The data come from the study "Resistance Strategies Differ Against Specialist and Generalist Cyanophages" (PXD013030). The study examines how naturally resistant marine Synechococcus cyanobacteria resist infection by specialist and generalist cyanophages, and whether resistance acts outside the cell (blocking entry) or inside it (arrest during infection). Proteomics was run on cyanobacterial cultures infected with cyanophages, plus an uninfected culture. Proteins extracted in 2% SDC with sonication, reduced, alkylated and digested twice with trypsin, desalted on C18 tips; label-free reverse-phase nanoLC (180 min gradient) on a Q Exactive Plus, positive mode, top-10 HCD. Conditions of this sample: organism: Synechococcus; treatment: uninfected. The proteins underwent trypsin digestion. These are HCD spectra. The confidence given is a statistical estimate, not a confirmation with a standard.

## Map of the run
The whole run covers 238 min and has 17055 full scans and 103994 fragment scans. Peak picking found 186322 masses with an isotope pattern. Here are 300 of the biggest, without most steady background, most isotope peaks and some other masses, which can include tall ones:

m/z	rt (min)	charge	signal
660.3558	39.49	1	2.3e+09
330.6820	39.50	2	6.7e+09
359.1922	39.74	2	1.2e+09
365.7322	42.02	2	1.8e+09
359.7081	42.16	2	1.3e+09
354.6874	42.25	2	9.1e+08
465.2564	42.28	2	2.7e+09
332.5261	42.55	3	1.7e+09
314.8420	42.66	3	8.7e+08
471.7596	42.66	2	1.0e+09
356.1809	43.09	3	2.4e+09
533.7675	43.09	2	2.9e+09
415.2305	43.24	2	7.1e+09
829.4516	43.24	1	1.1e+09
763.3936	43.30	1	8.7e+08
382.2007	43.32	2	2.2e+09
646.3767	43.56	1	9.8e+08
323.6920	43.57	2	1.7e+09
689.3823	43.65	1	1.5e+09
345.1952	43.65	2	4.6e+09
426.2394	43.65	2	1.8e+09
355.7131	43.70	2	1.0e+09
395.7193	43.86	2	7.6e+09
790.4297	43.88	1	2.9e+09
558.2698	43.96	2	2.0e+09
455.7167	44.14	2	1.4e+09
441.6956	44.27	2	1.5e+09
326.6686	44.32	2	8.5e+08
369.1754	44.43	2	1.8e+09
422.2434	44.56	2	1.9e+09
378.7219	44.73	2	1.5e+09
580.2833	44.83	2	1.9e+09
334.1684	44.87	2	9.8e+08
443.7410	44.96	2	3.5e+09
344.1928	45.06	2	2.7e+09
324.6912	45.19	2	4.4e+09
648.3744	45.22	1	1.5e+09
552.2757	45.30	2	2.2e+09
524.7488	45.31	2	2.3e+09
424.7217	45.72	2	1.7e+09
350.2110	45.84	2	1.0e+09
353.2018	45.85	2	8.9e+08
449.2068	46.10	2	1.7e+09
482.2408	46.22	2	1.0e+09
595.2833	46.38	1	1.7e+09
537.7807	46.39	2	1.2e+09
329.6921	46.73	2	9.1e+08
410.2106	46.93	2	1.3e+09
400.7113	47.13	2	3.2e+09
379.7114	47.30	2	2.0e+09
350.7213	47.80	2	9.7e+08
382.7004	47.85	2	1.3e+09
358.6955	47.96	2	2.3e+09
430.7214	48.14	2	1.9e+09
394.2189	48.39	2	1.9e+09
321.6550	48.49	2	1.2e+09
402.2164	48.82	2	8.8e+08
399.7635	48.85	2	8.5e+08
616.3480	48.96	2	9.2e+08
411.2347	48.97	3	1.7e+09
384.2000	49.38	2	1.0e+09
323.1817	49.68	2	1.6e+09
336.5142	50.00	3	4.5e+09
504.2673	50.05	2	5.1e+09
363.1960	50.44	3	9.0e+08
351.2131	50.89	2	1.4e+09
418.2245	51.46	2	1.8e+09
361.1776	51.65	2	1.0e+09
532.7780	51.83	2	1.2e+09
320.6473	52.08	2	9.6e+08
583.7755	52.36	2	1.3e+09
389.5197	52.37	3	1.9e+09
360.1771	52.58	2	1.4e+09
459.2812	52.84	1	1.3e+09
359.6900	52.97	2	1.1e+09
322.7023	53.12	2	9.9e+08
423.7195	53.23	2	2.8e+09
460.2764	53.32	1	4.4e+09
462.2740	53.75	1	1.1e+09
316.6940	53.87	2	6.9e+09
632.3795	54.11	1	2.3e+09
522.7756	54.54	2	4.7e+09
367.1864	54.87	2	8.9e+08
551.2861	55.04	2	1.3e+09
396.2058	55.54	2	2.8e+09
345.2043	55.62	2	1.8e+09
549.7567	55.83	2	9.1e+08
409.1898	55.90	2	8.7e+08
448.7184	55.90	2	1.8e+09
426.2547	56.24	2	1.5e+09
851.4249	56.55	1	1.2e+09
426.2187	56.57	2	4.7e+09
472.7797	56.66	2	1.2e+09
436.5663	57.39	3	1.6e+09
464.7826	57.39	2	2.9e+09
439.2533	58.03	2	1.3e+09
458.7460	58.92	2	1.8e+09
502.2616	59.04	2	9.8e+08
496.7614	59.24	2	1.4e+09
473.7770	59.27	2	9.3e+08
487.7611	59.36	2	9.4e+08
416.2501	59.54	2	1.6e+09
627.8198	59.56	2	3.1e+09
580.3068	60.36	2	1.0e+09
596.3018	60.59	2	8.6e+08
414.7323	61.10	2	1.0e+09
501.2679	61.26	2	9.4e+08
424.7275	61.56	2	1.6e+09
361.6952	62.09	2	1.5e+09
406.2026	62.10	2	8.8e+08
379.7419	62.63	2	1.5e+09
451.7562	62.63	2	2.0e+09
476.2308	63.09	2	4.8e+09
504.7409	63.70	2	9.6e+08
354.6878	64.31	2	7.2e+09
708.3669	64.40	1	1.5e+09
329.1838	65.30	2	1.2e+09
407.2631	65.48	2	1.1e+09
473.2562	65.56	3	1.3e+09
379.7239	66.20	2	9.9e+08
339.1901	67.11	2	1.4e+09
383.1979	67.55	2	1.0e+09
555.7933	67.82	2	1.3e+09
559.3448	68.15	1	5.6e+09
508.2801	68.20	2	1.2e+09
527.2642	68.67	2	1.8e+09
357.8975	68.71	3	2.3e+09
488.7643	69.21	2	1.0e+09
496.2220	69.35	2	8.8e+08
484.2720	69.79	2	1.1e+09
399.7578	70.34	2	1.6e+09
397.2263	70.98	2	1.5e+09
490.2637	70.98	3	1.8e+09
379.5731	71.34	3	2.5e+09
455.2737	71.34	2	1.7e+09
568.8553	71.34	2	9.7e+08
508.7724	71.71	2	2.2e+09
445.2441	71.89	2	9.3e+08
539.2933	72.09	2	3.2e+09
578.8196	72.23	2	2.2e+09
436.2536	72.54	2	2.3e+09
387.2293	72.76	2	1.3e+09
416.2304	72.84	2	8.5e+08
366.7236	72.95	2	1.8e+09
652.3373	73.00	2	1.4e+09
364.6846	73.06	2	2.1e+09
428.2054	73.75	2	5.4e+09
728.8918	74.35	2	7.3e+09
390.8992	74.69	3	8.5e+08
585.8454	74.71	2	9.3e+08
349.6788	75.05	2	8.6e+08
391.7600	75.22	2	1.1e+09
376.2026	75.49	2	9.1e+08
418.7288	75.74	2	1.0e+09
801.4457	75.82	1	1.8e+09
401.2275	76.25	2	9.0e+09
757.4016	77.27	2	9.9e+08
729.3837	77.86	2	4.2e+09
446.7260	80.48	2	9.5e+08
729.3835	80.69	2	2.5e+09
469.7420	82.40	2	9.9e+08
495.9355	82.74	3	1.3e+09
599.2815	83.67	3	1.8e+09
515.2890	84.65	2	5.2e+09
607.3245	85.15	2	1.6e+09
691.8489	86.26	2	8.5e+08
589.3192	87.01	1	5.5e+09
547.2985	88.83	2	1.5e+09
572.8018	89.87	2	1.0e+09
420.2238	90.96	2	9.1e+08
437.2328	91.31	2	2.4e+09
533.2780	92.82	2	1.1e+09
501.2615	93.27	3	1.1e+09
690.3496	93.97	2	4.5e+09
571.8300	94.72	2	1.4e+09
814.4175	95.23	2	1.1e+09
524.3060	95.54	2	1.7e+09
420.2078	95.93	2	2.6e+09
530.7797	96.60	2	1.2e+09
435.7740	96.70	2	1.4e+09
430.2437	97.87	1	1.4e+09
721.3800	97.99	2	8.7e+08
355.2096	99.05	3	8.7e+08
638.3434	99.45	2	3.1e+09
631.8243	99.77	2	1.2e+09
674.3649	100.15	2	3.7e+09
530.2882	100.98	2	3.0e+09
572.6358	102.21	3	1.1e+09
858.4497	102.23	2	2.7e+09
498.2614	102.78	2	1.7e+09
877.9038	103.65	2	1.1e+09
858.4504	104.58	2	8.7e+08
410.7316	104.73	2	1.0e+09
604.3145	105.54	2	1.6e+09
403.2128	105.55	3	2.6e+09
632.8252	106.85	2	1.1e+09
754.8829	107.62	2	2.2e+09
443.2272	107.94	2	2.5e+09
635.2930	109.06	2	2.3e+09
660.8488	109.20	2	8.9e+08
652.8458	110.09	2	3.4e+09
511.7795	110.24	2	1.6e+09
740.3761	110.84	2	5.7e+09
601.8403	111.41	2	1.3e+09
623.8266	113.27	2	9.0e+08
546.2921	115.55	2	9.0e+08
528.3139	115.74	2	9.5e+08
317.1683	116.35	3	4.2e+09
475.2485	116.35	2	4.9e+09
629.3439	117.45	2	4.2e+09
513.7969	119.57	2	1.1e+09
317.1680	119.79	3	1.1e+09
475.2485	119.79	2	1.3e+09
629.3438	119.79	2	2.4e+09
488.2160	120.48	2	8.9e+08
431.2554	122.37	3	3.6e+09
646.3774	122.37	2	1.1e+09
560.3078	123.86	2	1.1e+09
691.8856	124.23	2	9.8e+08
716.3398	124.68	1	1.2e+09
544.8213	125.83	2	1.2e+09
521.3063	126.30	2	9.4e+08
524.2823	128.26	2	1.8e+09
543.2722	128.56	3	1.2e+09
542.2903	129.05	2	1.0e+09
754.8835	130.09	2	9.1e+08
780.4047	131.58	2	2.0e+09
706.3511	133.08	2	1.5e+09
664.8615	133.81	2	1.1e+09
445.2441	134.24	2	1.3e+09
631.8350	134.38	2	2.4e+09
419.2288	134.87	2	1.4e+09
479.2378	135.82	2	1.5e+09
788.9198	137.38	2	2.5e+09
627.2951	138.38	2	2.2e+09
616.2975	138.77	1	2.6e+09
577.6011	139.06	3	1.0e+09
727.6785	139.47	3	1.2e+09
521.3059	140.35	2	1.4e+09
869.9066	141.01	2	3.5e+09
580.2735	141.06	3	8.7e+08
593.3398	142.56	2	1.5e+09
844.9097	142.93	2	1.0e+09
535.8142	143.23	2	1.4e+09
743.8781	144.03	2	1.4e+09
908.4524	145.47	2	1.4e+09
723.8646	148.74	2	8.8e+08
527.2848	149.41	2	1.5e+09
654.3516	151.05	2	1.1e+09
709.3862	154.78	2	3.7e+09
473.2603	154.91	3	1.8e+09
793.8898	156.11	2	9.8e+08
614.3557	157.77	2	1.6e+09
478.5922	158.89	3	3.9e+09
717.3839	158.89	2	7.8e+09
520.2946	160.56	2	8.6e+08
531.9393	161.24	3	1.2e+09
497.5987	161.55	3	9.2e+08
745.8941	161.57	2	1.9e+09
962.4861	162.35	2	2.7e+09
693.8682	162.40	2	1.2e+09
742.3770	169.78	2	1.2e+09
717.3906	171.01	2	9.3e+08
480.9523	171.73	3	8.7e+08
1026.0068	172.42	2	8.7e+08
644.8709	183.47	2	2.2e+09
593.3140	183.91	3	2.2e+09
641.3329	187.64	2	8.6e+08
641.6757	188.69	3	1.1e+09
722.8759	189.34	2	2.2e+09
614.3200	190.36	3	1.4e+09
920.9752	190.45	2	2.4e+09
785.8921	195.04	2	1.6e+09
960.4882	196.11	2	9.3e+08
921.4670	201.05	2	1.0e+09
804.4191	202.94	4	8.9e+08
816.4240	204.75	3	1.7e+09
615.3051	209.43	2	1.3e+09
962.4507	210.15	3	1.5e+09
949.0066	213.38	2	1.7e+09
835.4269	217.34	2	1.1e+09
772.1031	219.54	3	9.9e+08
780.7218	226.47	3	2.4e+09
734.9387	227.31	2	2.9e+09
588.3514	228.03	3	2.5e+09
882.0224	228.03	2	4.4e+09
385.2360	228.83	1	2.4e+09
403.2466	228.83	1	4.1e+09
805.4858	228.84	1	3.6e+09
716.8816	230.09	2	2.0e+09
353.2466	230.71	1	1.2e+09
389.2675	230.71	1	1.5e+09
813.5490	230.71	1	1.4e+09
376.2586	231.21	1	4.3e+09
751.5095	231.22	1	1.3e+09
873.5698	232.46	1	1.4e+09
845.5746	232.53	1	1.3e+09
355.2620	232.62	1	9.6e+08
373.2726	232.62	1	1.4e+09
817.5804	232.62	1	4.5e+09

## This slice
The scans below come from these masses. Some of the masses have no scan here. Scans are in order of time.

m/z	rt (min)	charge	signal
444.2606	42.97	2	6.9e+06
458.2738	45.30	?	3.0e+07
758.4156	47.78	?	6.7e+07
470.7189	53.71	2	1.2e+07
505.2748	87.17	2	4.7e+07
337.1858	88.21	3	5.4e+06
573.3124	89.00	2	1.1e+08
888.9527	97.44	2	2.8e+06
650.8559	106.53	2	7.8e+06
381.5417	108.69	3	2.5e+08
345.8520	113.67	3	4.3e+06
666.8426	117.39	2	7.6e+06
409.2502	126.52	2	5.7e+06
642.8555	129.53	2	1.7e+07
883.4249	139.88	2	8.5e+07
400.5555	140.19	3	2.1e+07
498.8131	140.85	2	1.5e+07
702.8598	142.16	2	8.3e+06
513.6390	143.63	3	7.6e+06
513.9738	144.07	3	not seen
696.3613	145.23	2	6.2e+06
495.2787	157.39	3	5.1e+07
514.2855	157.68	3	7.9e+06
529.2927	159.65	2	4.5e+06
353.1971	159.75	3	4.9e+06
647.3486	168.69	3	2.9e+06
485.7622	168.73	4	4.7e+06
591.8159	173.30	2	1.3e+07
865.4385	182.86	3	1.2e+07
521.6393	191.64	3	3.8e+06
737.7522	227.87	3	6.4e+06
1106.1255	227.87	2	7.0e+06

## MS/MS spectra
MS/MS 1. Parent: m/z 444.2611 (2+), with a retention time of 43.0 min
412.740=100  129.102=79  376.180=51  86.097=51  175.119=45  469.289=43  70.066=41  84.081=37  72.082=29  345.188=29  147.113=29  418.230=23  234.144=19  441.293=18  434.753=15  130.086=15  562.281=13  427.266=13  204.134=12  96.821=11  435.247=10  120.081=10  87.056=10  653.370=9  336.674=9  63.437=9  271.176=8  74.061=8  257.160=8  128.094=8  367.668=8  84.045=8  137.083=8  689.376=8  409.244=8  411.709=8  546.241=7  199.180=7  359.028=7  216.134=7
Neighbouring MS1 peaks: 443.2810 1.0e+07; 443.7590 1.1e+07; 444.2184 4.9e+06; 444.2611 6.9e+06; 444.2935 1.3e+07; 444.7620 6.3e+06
Annotated peaks: y1 (147.113), y2 (234.144), y4 (418.230), b5 (469.289), b7 (653.370), y1-H2O (129.102), y1-NH3 (130.086), y2-H2O (216.134), a5 (441.293), p-H2O²⁺ (434.753), p-NH3²⁺ (435.247), Imm-P (70.066), Imm-K-NH3 (84.081), Imm-L/I (86.097)
Call: RAGAIPSSK selected as M+1 [medium, 65%]

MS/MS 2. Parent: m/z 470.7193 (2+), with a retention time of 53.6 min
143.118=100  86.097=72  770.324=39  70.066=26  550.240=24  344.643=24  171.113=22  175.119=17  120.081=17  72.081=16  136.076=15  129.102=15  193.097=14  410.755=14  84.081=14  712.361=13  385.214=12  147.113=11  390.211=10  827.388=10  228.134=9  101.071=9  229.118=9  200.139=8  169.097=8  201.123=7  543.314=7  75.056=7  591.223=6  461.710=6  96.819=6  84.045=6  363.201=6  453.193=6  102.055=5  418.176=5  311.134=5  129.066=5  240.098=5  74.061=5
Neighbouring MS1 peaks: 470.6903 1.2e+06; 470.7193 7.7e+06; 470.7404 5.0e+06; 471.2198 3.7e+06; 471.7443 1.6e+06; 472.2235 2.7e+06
Annotated peaks: y1 (175.119), y3 (390.211), y4 (550.240), y6 (770.324), b2 (171.113), b3 (228.134), a2 (143.118), a3 (200.139), p-H2O²⁺ (461.710), Imm-Q-NH3 (84.045), Imm-L/I (86.097), Imm-Q (101.071), Imm-Y (136.076)
Call: GIGYC[+57.0215]SQR [high, 99%]

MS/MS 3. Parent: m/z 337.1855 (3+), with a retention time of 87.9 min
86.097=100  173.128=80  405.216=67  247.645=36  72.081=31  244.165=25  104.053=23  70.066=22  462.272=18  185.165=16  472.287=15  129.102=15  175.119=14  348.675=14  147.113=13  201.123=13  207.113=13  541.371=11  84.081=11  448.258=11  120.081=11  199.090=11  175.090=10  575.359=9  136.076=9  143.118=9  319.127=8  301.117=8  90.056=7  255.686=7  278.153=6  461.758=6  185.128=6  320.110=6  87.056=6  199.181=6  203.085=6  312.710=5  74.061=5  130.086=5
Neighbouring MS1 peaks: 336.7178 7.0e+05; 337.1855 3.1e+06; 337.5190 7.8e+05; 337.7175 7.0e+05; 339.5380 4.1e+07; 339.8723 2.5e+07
Annotated peaks: y1 (175.119), y3²⁺ (247.645), y5²⁺ (348.675), y6²⁺ (405.216), y7²⁺ (461.758), b2 (201.123), a2 (173.128), Imm-L/I (86.097), Imm-Y (136.076)
Call: SLLSDYRR [high, 99%]

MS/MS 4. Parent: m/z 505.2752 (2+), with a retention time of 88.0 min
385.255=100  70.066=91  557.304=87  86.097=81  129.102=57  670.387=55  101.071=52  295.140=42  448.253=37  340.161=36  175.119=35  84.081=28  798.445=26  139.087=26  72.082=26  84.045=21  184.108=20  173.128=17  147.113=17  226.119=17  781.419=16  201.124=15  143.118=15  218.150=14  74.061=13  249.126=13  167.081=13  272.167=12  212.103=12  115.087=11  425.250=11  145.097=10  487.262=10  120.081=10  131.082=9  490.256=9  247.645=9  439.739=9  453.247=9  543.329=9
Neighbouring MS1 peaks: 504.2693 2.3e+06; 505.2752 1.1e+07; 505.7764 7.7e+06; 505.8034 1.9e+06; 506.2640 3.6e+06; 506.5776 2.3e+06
Annotated peaks: y1 (175.119), b2 (201.124), y5-NH3²⁺ (340.161), y7-NH3²⁺ (453.247), a2 (173.128), Imm-L/I (86.097)
Call: SLLSDYRR [medium, 80%]

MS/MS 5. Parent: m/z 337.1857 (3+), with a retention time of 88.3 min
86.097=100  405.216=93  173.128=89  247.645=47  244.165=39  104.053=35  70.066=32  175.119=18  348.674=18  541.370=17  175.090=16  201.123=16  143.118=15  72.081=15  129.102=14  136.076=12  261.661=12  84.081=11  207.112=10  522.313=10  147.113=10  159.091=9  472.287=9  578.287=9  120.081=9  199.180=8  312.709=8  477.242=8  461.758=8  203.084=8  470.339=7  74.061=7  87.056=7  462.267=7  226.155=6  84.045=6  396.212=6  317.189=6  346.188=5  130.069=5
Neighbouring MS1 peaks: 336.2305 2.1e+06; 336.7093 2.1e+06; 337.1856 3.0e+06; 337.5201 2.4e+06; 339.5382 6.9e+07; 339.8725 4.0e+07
The same precursor as scan 3 and at about the same time. The peaks in common include that scan's b2, y1, y3²⁺, y5²⁺, y6²⁺ and y7²⁺.
Annotated peaks: y1 (175.119), y3²⁺ (247.645), y5²⁺ (348.674), y6²⁺ (405.216), y7²⁺ (461.758), b2 (201.123), y6-H2O²⁺ (396.212), a2 (173.128), Imm-L/I (86.097), Imm-Y (136.076)
Call: SLLSDYRR [high, 99%]

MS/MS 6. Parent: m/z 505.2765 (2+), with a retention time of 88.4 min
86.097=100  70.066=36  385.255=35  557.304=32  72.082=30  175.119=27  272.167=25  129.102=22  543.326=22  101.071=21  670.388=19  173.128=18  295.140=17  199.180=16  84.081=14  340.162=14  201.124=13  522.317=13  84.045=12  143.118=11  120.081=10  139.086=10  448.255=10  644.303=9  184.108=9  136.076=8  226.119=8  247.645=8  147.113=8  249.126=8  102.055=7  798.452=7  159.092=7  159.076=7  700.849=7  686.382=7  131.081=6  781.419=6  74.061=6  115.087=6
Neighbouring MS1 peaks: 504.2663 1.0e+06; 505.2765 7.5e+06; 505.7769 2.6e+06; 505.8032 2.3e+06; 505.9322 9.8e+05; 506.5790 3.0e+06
Annotated peaks: y1 (175.119), b2 (201.124), y5-NH3²⁺ (340.162), a2 (173.128), Imm-L/I (86.097), Imm-Y (136.076)
Call: SLLSDYRR [medium, 80%]

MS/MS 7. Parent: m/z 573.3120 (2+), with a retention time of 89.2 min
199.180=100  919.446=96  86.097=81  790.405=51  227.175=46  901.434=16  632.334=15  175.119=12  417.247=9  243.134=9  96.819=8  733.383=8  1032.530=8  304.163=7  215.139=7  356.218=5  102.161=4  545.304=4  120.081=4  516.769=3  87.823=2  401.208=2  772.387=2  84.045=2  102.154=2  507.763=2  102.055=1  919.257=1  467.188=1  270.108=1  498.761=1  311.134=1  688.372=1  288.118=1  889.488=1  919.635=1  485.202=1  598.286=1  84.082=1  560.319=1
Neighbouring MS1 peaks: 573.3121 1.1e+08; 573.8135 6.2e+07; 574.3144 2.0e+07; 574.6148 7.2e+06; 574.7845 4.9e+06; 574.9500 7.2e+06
Annotated peaks: y1 (175.119), y2 (304.163), y3 (417.247), y4 (545.304), y5 (632.334), y6 (733.383), y7 (790.405), y8 (919.446), y9 (1032.530), y9²⁺ (516.769), b2 (227.175), b3 (356.218), y7-H2O (772.387), y8-H2O (901.434), y9-H2O²⁺ (507.763), a2 (199.180), internal LE-CO (215.139), internal LE (243.134), internal EGT-H2O (270.108), internal EGT (288.118), Imm-E-H2O (84.045), Imm-L/I (86.097), Imm-E (102.055)
Call: LLEGTSQLER [high, 99%]

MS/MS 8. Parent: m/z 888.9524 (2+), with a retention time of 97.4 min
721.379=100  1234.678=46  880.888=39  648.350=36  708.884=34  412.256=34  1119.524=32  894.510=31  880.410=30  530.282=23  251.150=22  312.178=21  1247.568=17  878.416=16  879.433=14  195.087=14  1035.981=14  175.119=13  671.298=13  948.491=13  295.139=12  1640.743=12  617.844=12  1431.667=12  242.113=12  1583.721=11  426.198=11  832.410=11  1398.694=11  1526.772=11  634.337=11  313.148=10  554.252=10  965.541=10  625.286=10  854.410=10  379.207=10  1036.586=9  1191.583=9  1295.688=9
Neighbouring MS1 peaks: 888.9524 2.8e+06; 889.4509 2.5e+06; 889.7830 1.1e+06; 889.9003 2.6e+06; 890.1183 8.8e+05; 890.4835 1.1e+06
Annotated peaks: y1 (175.119), y2 (312.178), y8 (854.410), y14 (1398.694), y16²⁺ (832.410), b2 (251.150), b3 (379.207), b10 (1036.586)
Call: LHQSTGLSVLAADGDHR [fairly high, 90%]

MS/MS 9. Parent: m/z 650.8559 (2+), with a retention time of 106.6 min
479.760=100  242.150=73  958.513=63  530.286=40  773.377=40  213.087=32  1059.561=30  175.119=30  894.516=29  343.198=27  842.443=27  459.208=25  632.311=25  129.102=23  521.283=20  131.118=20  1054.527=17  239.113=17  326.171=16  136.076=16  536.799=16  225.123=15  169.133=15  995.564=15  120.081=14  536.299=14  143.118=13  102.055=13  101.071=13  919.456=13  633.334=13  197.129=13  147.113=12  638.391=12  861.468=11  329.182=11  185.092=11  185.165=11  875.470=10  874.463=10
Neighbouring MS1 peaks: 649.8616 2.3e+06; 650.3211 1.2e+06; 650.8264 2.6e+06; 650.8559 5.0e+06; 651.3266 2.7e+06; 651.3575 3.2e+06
Annotated peaks: y1 (175.119), y8 (861.468), y9 (958.513), y9²⁺ (479.760), y10 (1059.561), y10²⁺ (530.286), b2 (242.150), b3 (343.198), y9-CH4SO (894.516), y10-CH4SO (995.564), y10-H2O²⁺ (521.283), b2-NH3 (225.123), b3-NH3 (326.171), Imm-Q (101.071)
Call: LQTPGAM[+15.9949]VLAQR [fairly high, 90%]
Probably co-isolated: KAEPVLGM[+15.9949]PDLD, charge 2, m/z 650.83; its peaks: b3 (329.182), y4 (459.208), b6 (638.391), b8 (842.443), b10 (1054.527)

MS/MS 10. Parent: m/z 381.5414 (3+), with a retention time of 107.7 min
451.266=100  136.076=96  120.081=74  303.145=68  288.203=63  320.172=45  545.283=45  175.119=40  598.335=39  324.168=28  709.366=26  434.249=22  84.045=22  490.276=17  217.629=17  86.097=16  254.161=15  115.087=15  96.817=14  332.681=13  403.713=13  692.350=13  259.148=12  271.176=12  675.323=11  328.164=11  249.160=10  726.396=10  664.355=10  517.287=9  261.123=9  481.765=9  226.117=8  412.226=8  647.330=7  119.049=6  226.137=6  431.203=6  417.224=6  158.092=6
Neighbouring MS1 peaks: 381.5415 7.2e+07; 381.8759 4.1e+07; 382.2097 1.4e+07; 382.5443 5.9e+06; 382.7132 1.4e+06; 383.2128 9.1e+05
Annotated peaks: none
Call: no confident match

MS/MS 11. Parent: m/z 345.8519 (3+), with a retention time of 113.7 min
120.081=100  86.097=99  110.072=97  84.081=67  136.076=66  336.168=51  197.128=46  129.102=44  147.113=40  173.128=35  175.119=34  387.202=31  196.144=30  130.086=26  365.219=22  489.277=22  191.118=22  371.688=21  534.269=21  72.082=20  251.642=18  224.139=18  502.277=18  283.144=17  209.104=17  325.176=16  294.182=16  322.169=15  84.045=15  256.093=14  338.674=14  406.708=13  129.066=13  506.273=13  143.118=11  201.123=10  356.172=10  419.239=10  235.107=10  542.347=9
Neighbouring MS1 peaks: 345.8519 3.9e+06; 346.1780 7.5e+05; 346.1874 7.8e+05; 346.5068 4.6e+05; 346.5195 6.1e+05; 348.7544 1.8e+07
Annotated peaks: y1 (147.113), y2 (294.182), y3 (365.219), b1 (129.066), y1-H2O (129.102), y1-NH3 (130.086), Imm-K-NH3 (84.081), Imm-L/I (86.097), Imm-F (120.081)
Call: [+57.0215]-ADISLNAFK [low, 40%]; else QVVAESQFK [very low, 5%]

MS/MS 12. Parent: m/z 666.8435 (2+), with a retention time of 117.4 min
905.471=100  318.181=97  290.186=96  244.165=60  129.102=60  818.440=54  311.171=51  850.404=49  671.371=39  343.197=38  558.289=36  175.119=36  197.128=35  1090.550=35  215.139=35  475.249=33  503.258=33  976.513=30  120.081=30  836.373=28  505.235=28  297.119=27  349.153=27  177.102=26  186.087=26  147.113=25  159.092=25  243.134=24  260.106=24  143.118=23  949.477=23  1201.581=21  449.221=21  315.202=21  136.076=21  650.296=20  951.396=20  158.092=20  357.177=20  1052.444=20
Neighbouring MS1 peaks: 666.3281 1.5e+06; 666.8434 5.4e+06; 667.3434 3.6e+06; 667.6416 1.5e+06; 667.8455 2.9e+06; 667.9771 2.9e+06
Annotated peaks: y1 (147.113), y2 (244.165), y3 (315.202), y5 (558.289), y6 (671.371), y7 (818.440), y8 (905.471), y9 (976.513), y10 (1090.550), b2 (243.134), b3 (357.177), y1-H2O (129.102), y11-H2O (1201.581), a2 (215.139), Imm-F (120.081)
Call: LT[+27.9949]NASFINEAPK [medium, 80%]; else [+27.9949]-LTNASFINEAPK [very low, 5%]

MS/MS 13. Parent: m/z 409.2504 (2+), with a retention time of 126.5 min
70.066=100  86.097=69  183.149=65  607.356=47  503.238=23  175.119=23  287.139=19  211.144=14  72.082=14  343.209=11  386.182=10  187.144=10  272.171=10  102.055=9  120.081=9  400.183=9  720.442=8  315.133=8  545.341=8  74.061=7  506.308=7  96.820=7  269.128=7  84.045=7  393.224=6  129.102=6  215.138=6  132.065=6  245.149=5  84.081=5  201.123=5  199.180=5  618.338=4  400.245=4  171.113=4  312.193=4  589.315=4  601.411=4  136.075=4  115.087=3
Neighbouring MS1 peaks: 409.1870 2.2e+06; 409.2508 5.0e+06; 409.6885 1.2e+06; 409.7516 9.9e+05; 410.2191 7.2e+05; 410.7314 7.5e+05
Annotated peaks: y1 (175.119), y3 (393.224), y4 (506.308), y5 (607.356), y6 (720.442), b2 (211.144), b3 (312.193), a2 (183.149), p-H2O²⁺ (400.245), internal IT-CO (187.144), internal IT (215.138), Imm-P (70.066), Imm-T (74.061), Imm-L/I (86.097), Imm-F (120.081)
Call: PITLFAR [high, 98%]

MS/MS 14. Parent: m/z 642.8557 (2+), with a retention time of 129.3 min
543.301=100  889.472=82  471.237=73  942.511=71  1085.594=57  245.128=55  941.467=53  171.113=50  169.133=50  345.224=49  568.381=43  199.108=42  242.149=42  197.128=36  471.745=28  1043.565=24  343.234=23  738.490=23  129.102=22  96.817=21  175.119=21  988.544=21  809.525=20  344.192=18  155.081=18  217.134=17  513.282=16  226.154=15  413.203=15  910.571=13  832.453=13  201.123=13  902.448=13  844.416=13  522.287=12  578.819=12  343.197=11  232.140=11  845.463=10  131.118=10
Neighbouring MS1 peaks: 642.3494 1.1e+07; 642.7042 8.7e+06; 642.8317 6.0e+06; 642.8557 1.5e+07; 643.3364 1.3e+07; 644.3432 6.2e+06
Against scan 9, the neutral mass is about 16.00 Da lighter. The peaks in common include scan 9's b2, b3 and y1. Shifted by that mass, divided by the ion's charge: that scan's y8 to 845.463, y9 to 942.511, y10 to 1043.565, y10²⁺ to 522.287.
Annotated peaks: y1 (175.119), y8 (845.463), y9 (942.511), y10 (1043.565), y10²⁺ (522.287), b2 (242.149), b3 (343.197), y10-H2O²⁺ (513.282)
Call: LQTPGAMVLAQR [fairly high, 90%]
Probably co-isolated: VTKEESIDLTAGIPKPVK, charge 3, m/z 642.37; its peaks: b2 (201.123), y3 (343.234), y5 (568.381), y7 (738.490), y8 (809.525), b8 (902.448), y9 (910.571)

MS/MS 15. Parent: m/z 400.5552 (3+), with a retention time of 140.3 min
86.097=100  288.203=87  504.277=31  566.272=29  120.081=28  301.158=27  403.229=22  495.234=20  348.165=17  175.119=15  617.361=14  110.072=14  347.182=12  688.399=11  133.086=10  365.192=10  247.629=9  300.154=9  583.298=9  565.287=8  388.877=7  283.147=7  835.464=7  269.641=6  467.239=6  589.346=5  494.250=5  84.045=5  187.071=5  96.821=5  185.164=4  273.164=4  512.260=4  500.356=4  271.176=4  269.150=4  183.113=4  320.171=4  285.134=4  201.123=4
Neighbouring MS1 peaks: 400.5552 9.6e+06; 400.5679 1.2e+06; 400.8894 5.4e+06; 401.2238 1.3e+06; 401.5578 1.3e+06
Annotated peaks: y1 (175.119), y2 (288.203), y3 (403.229), y4 (504.277), y5 (617.361), y6 (688.399), y7 (835.464), b3 (365.192), b4 (512.260), b5 (583.298), y2-NH3 (271.176), b3-H2O (347.182), b3-NH3 (348.165), b4-H2O (494.250), b4-NH3 (495.234), b4-H2O²⁺ (247.629), b5-H2O (565.287), b5-NH3 (566.272), b5-H2O²⁺ (283.147), internal HF (285.134), Imm-Q-NH3 (84.045), Imm-L/I (86.097), Imm-H (110.072), Imm-F (120.081)
Call: QVHFALTDLR [high, 99%]

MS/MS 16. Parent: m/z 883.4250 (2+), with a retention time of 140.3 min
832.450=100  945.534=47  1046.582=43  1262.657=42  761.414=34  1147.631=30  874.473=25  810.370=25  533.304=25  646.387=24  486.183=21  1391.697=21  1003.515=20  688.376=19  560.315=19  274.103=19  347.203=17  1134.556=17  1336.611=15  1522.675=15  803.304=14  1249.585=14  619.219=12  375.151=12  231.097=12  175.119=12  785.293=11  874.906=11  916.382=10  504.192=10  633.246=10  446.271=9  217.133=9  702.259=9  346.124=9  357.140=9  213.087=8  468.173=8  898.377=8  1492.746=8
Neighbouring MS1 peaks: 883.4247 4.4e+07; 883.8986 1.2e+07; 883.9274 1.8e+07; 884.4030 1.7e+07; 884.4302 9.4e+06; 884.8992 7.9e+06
Annotated peaks: y1 (175.119), y3 (347.203), y4 (446.271), y5 (533.304), y6 (646.387), y7 (761.414), y8 (832.450), y9 (945.534), y10 (1046.582), y11 (1147.631), y12 (1262.657), y13 (1391.697), y14 (1492.746), b3 (274.103), b4 (375.151), b5 (504.192), b6 (619.219), b4-H2O (357.140), b5-H2O (486.183), b7-H2O (702.259), b8-H2O (803.304), b9-H2O (916.382), p-NH3²⁺ (874.906), internal ET-H2O (213.087), internal ET (231.097), internal TED (346.124)
Call: SGETEDTTIADLSVATR [high, 99%]

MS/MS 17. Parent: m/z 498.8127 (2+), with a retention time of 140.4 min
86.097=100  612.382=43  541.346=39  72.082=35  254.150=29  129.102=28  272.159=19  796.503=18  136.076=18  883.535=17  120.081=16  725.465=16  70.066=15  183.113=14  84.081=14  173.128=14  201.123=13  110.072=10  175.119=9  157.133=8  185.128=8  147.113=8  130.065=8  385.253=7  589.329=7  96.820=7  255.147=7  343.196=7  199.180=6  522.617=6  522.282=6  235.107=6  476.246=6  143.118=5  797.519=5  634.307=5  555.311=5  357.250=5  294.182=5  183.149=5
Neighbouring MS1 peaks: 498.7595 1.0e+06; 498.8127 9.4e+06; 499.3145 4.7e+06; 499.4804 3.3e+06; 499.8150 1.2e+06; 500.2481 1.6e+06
Annotated peaks: y1 (175.119), y3 (385.253), y5 (541.346), y8 (796.503), y9 (883.535), b2 (201.123), b3 (272.159), y2-NH3 (255.147), b2-H2O (183.113), b3-H2O (254.150), a2 (173.128), internal AL-CO (157.133), internal AL (185.128), internal SALA (343.196), Imm-P (70.066), Imm-V (72.082), Imm-L/I (86.097)
Call: ISALAGVLPR [high, 99%]

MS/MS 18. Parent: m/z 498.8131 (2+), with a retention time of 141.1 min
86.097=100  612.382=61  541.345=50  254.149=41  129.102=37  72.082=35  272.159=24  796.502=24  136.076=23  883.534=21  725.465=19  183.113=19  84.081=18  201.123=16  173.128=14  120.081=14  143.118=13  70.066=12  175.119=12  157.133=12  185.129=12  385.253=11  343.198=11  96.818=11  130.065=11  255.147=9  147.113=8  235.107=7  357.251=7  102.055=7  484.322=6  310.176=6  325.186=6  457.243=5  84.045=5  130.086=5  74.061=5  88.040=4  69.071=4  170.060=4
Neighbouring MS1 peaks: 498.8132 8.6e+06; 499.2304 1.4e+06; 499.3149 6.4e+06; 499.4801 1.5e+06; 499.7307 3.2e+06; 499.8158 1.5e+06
Same precursor as scan 17. The peaks in common include scan 17's b2, b3, y1, y3, y5, y8 and y9.
Annotated peaks: y1 (175.119), y3 (385.253), y4 (484.322), y5 (541.345), y8 (796.502), y9 (883.534), b2 (201.123), b3 (272.159), b8 (725.465), y2-NH3 (255.147), b2-H2O (183.113), b3-H2O (254.149), a2 (173.128), internal AL-CO (157.133), internal AL (185.129), internal SALA (343.198), Imm-P (70.066), Imm-V (72.082), Imm-L/I (86.097)
Call: ISALAGVLPR [high, 99%]

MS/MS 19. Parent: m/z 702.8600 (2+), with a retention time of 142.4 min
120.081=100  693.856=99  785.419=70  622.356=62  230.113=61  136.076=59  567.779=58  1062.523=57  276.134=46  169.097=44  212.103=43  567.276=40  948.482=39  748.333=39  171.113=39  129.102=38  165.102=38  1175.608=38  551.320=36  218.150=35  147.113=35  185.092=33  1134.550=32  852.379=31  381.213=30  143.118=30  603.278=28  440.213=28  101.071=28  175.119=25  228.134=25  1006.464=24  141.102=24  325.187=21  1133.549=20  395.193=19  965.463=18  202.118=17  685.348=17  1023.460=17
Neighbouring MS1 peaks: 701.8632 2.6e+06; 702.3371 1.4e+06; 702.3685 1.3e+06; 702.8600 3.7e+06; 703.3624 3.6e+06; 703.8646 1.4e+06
Annotated peaks: y1 (147.113), y2 (218.150), y3 (381.213), y5 (551.320), y6 (622.356), y7 (785.419), y8 (948.482), y9 (1062.523), y10 (1175.608), b2 (230.113), y1-H2O (129.102), b2-H2O (212.103), b3-H2O (325.187), b4-NH3 (440.213), b5-NH3 (603.278), a1 (101.071), a2 (202.118), p-H2O²⁺ (693.856), internal GL-CO (143.118), internal GL (171.113), internal IN (228.134), Imm-Y (136.076)
Call: QTINYYAGLYAK [high, 99%]

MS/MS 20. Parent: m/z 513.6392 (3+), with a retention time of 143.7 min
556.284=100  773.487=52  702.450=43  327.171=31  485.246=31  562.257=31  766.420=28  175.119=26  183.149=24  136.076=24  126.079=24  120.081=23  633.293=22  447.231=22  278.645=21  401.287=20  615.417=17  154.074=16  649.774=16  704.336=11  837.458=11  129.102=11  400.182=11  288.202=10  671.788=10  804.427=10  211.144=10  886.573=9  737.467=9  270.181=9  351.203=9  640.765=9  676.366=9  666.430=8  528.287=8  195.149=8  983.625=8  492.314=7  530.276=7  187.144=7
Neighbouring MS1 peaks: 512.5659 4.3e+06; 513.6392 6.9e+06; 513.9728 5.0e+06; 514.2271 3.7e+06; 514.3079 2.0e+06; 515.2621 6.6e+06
Annotated peaks: y1 (175.119), y2 (288.202), y3 (401.287), y5 (615.417), y6 (702.450), y7 (773.487), y8 (886.573), y9 (983.625), y9²⁺ (492.314), b4 (485.246), b5 (556.284), b5²⁺ (278.645), b6²⁺ (327.171), b7 (766.420), b8 (837.458), a5 (528.287), internal PI-CO (183.149), internal PI (211.144), internal AQEA (400.182)
Call: RAQEAPIASTLLLR [high, 99%]

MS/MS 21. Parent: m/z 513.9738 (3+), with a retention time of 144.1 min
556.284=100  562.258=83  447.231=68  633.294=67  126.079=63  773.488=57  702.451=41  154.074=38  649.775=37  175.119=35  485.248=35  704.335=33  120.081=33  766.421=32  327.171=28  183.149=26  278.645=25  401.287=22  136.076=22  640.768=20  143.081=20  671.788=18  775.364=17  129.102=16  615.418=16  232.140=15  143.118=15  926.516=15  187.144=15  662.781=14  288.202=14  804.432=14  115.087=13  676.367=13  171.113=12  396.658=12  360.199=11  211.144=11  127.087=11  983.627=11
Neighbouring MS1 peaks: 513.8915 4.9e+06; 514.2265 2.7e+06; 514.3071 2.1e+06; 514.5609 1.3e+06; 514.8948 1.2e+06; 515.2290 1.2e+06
Annotated peaks: y1 (175.119), y2 (288.202), y3 (401.287), y5 (615.418), y6 (702.451), y7 (773.488), y9 (983.627), b4 (485.248), b5 (556.284), b5²⁺ (278.645), b6²⁺ (327.171), b7 (766.421)
Call: RAQEAPIASTLLLR selected as M+1 [high, 99%]

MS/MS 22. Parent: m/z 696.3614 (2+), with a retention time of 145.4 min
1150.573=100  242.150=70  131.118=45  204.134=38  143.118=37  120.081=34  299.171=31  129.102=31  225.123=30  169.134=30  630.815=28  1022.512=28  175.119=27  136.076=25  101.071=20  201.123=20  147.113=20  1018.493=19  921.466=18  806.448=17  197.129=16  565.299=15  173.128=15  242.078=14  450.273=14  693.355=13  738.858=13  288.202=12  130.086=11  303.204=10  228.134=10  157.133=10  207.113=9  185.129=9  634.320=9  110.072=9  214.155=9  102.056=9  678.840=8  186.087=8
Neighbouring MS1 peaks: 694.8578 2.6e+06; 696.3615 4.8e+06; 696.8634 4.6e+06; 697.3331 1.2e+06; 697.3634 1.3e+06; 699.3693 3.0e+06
Annotated peaks: y1 (147.113), y2 (204.134), y3 (303.204), y4 (450.273), y5 (565.299), y6 (693.355), y7 (806.448), y8 (921.466), y9 (1022.512), y11 (1150.573), b2 (242.150), b3 (299.171), y1-H2O (129.102), y1-NH3 (130.086), y12-H2O²⁺ (630.815), b2-NH3 (225.123), a2 (214.155), internal QG (186.087), Imm-Q (101.071), Imm-F (120.081)
Call: IQGATDLQDFVGK [high, 99%]

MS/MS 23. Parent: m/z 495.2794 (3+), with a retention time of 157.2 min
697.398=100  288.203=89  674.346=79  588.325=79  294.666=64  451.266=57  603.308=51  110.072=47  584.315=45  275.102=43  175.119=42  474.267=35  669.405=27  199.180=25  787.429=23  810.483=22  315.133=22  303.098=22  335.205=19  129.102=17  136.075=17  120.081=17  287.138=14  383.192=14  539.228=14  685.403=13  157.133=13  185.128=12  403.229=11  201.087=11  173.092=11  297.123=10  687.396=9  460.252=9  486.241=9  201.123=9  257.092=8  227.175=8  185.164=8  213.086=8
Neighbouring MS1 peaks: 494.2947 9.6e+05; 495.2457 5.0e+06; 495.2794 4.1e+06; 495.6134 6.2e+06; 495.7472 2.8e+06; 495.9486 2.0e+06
Annotated peaks: y1 (175.119), y2 (288.203), y3 (403.229), y4 (474.267), y5 (603.308), y6 (674.346), y7 (787.429), b6 (584.315), b7 (697.398), b8 (810.483), a7 (669.405), internal AL-CO (157.133), internal EA-CO (173.092), internal AL (185.128), internal LL-CO (199.180), internal EA (201.087), internal LL (227.175)
Call: GREALGLLAEADLR [high, 99%]

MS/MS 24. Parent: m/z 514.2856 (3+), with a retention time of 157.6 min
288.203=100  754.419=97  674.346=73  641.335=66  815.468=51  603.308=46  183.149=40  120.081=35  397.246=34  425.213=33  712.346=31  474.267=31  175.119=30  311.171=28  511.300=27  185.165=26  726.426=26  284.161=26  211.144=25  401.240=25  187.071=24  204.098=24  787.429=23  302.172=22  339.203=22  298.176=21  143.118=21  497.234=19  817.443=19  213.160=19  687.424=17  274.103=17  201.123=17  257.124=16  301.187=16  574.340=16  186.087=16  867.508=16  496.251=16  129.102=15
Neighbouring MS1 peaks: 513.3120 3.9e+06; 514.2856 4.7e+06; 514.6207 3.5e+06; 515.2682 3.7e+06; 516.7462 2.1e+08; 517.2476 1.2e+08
Annotated peaks: y1 (175.119), y2 (288.203), y4 (474.267), y5 (603.308), y6 (674.346), y7 (787.429), b6 (641.335), b7 (754.419), b8 (867.508), a7 (726.426)
Call: [+57.0215]-GREALGLLAEADLR [very low, 30%]; else GRE[+57.0215]ALGLLAEADLR [very low, 20%]

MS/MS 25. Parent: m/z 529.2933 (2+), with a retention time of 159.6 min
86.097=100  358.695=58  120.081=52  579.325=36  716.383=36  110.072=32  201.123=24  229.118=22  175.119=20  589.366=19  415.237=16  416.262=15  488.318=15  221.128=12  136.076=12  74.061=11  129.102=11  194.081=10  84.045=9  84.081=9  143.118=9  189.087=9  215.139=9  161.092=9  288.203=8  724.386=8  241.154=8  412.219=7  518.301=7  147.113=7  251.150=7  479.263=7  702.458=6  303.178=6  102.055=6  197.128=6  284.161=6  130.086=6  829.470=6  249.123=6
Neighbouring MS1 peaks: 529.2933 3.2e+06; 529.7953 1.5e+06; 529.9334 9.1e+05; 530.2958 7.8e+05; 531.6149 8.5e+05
Annotated peaks: y1 (175.119), y3 (303.178), y4 (416.262), y5 (579.325), y6 (716.383), y6²⁺ (358.695), y7 (829.470), y7²⁺ (415.237), b2 (229.118), b4 (479.263), a2 (201.123), internal IH (251.150), Imm-L/I (86.097), Imm-H (110.072), Imm-Y (136.076)
Call: DLIHYLAGR [high, 99%]

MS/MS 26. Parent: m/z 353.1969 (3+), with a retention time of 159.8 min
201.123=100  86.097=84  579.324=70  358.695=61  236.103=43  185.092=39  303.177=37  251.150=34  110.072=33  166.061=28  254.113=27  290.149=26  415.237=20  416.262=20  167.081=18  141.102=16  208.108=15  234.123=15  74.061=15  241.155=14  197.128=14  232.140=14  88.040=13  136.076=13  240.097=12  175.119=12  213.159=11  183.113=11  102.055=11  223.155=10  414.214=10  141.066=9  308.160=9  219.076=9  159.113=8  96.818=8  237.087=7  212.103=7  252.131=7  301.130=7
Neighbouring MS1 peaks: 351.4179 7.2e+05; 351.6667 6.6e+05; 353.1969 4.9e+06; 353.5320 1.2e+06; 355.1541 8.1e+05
Same neutral mass as scan 25, at another charge and at about the same time. The peaks in common include that scan's y1, y3, y4, y5, y6²⁺ and y7²⁺.
Annotated peaks: y1 (175.119), y2 (232.140), y3 (303.177), y4 (416.262), y5 (579.324), y6²⁺ (358.695), y7²⁺ (415.237), a1 (88.040), a2 (201.123), internal IH-CO (223.155), internal IH (251.150), internal HY (301.130), internal IHY (414.214), Imm-L/I (86.097), Imm-H (110.072), Imm-Y (136.076)
Call: DLIHYLAGR [high, 99%]

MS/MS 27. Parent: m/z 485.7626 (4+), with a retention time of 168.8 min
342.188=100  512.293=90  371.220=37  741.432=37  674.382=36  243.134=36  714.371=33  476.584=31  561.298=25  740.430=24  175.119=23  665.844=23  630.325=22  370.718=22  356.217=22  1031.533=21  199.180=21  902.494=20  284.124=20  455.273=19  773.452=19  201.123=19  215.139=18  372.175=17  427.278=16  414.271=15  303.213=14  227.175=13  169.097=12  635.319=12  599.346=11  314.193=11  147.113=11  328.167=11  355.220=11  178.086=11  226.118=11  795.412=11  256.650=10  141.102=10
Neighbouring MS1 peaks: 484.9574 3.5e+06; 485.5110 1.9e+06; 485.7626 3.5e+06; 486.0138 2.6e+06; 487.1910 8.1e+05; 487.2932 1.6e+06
Annotated peaks: y1 (175.119), y2 (303.213), y4 (561.298), y5 (674.382), y6 (773.452), y7 (902.494), y8 (1031.533), y10²⁺ (630.325), y11²⁺ (665.844), y12²⁺ (714.371), y12³⁺ (476.584), b3 (342.188), b4 (455.273), b5 (512.293), b5²⁺ (256.650), b8 (795.412), a3 (314.193), a4 (427.278), internal PA-CO (141.102), internal PA (169.097), internal LE-CO (215.139), internal GPA (226.118), internal LE (243.134), internal PAD (284.124), internal LEE (372.175)
Call: RGQLGPADLEEVLEEKR selected as M+1 [high, 99%]

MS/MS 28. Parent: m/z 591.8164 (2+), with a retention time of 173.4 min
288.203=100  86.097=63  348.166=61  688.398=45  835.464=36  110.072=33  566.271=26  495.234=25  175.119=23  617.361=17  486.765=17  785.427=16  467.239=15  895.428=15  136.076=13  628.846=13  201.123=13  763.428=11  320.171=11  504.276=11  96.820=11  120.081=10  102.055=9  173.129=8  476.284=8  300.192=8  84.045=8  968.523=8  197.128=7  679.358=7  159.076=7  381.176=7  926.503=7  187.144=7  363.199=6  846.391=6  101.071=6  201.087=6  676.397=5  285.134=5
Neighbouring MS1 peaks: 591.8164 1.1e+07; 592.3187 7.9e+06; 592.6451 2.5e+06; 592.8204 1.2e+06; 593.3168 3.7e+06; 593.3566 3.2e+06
Against scan 15, this peptide measures about 17.03 Da lighter. The peaks in common include that scan's y1, y2, y4, y5, y6 and y7. Moved by the same mass: that scan's b3 to 348.166, b4 to 495.234, b5 to 566.271.
Annotated peaks: y1 (175.119), y2 (288.203), y4 (504.276), y5 (617.361), y6 (688.398), y7 (835.464), y8²⁺ (486.765), b3 (348.166), b4 (495.234), b5 (566.271), b6 (679.358), b8 (895.428), a1 (84.045), a3 (320.171), a4 (467.239), internal HF (285.134), Imm-L/I (86.097), Imm-Q (101.071), Imm-H (110.072), Imm-F (120.081)
Call: [-17.0265]-QVHFALTDLR [high, 99%]

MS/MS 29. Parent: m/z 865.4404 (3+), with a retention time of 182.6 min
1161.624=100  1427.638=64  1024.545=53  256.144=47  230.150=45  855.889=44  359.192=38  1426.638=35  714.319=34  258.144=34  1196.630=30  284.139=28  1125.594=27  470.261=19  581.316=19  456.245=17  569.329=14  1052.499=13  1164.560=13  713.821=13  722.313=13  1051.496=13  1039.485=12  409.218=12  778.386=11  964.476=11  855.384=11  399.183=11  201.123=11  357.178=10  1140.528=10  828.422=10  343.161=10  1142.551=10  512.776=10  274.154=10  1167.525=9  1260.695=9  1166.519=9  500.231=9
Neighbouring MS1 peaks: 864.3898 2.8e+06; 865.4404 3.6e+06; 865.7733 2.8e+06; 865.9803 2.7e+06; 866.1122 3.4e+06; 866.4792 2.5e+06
Annotated peaks: y9 (1024.545), y9²⁺ (512.776), y10²⁺ (569.329)
Call: QLARDSEVDVSQQ[+0.9840]LHQLESLAAR [very low, 20%]; else QLARDSEVDVSQ[+0.9840]QLHQLESLAAR [very low, 20%]

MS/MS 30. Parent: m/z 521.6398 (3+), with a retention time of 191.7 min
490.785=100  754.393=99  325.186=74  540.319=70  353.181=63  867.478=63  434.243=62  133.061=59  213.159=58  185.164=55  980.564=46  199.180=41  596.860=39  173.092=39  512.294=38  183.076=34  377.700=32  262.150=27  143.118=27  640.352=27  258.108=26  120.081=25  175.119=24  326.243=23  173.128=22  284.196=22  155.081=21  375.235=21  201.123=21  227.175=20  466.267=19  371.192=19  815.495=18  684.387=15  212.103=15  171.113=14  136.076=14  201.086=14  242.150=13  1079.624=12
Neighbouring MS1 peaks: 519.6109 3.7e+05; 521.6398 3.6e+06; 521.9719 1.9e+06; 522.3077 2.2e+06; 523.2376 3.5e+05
Annotated peaks: y1 (175.119), y2 (262.150), y3 (375.235), y4 (512.294), y5 (640.352), y6 (754.393), y6²⁺ (377.700), y7 (867.478), y7²⁺ (434.243), y8 (980.564), y8²⁺ (490.785), y9 (1079.624), y9²⁺ (540.319), y10²⁺ (596.860), b2 (201.086), b3 (258.108), b4 (371.192), b2-H2O (183.076), b4-H2O (353.181), b5-H2O (466.267), a2 (173.092), internal GL-CO (143.118), internal GL (171.113), internal IS-CO (173.128), internal LV-CO (185.164), internal LL-CO (199.180), internal IS (201.123), internal LV (213.159), internal LL (227.175), internal AGL (242.150), internal GLL (284.196), internal LLV (326.243)
Call: EAGLLVLINQHISR [high, 99%]

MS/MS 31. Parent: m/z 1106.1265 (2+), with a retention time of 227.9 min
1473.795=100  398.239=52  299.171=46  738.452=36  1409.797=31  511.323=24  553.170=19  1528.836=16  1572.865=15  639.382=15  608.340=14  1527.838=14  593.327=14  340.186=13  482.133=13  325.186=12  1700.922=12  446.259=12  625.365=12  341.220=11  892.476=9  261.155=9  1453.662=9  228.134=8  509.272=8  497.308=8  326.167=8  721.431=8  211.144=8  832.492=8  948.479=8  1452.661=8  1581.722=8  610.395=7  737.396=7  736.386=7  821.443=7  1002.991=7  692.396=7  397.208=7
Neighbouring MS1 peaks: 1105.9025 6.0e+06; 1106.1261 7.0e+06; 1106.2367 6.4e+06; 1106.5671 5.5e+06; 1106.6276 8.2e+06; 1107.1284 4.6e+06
Annotated peaks: y3 (261.155), y10 (948.479), y15 (1473.795), y15²⁺ (737.396), y16 (1572.865), y17 (1700.922), b3 (299.171), b4 (398.239), b5 (511.323), b6 (639.382), b7 (738.452), y15-CH4SO (1409.797), internal QV (228.134), internal QVP (325.186), internal IQV (341.220)
Call: GIQVIQVPTTLLAM[+15.9949]VDAAIGGK [fairly high, 90%]
Probably co-isolated: ELTAPLEPSLFLPLNVQDADQMAEVFGEIK, charge 3, m/z 1105.57; its peaks: y4 (446.259), y5 (593.327), y6 (692.396), y7 (821.443), y8 (892.476), y13 (1452.661)

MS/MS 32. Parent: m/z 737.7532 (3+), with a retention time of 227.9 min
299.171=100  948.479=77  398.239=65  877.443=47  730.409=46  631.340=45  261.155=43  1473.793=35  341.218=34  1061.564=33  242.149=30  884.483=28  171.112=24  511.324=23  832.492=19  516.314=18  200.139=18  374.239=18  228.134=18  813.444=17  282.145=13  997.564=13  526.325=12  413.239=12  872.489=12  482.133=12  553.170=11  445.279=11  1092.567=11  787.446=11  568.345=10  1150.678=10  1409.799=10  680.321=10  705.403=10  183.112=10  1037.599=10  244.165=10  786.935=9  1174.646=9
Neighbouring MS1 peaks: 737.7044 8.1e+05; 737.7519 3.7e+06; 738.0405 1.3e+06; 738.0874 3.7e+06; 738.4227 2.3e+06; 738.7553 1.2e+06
The same neutral mass as scan 31, at another charge and at about the same time. Shared peaks include scan 31's b3, b4, b5, y3, y10 and y15.
Annotated peaks: y3 (261.155), y4 (374.239), y5 (445.279), y6 (516.314), y7 (631.340), y8 (730.409), y9 (877.443), y10 (948.479), y11 (1061.564), y12 (1174.646), y15 (1473.793), y16²⁺ (786.935), b2 (171.112), b3 (299.171), b4 (398.239), b5 (511.324), b10 (1037.599), b11 (1150.678), y9-CH4SO (813.444), y10-CH4SO (884.483), y11-CH4SO (997.564), y15-CH4SO (1409.799), b3-NH3 (282.145), internal QV-CO (200.139), internal QV (228.134), internal IQ (242.149), internal IQV (341.218), internal PTTL (413.239), internal PTTLL (526.325)
Call: GIQVIQVPTTLLAM[+15.9949]VDAAIGGK [high, 99%]

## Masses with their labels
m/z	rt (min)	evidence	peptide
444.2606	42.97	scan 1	RAGAIPSSK selected as M+1 (uncertain)
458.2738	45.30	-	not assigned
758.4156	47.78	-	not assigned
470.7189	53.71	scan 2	GIGYC[+57.0215]SQR
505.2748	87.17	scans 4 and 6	SLLSDYRR (uncertain)
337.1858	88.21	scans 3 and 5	SLLSDYRR
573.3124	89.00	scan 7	LLEGTSQLER
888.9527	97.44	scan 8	LHQSTGLSVLAADGDHR
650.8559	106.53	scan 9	LQTPGAM[+15.9949]VLAQR
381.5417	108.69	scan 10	not assigned
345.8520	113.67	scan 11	[+57.0215]-ADISLNAFK (only a guess)
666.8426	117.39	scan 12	LT[+27.9949]NASFINEAPK (site uncertain)
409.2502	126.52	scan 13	PITLFAR
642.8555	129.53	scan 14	LQTPGAMVLAQR
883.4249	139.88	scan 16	SGETEDTTIADLSVATR
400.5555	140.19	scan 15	QVHFALTDLR
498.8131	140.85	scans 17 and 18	ISALAGVLPR
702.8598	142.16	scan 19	QTINYYAGLYAK
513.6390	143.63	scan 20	RAQEAPIASTLLLR
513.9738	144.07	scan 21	RAQEAPIASTLLLR selected as M+1
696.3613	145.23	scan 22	IQGATDLQDFVGK
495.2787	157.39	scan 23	GREALGLLAEADLR
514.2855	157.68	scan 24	[+57.0215]-GREALGLLAEADLR (only a guess)
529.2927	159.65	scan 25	DLIHYLAGR
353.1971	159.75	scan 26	DLIHYLAGR
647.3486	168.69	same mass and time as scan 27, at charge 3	RGQLGPADLEEVLEEKR selected as M+1
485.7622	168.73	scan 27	RGQLGPADLEEVLEEKR selected as M+1
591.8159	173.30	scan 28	[-17.0265]-QVHFALTDLR
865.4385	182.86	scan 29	QLARDSEVDVSQQ[+0.9840]LHQLESLAAR (only a guess)
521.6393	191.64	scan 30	EAGLLVLINQHISR
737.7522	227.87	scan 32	GIQVIQVPTTLLAM[+15.9949]VDAAIGGK
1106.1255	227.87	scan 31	GIQVIQVPTTLLAM[+15.9949]VDAAIGGK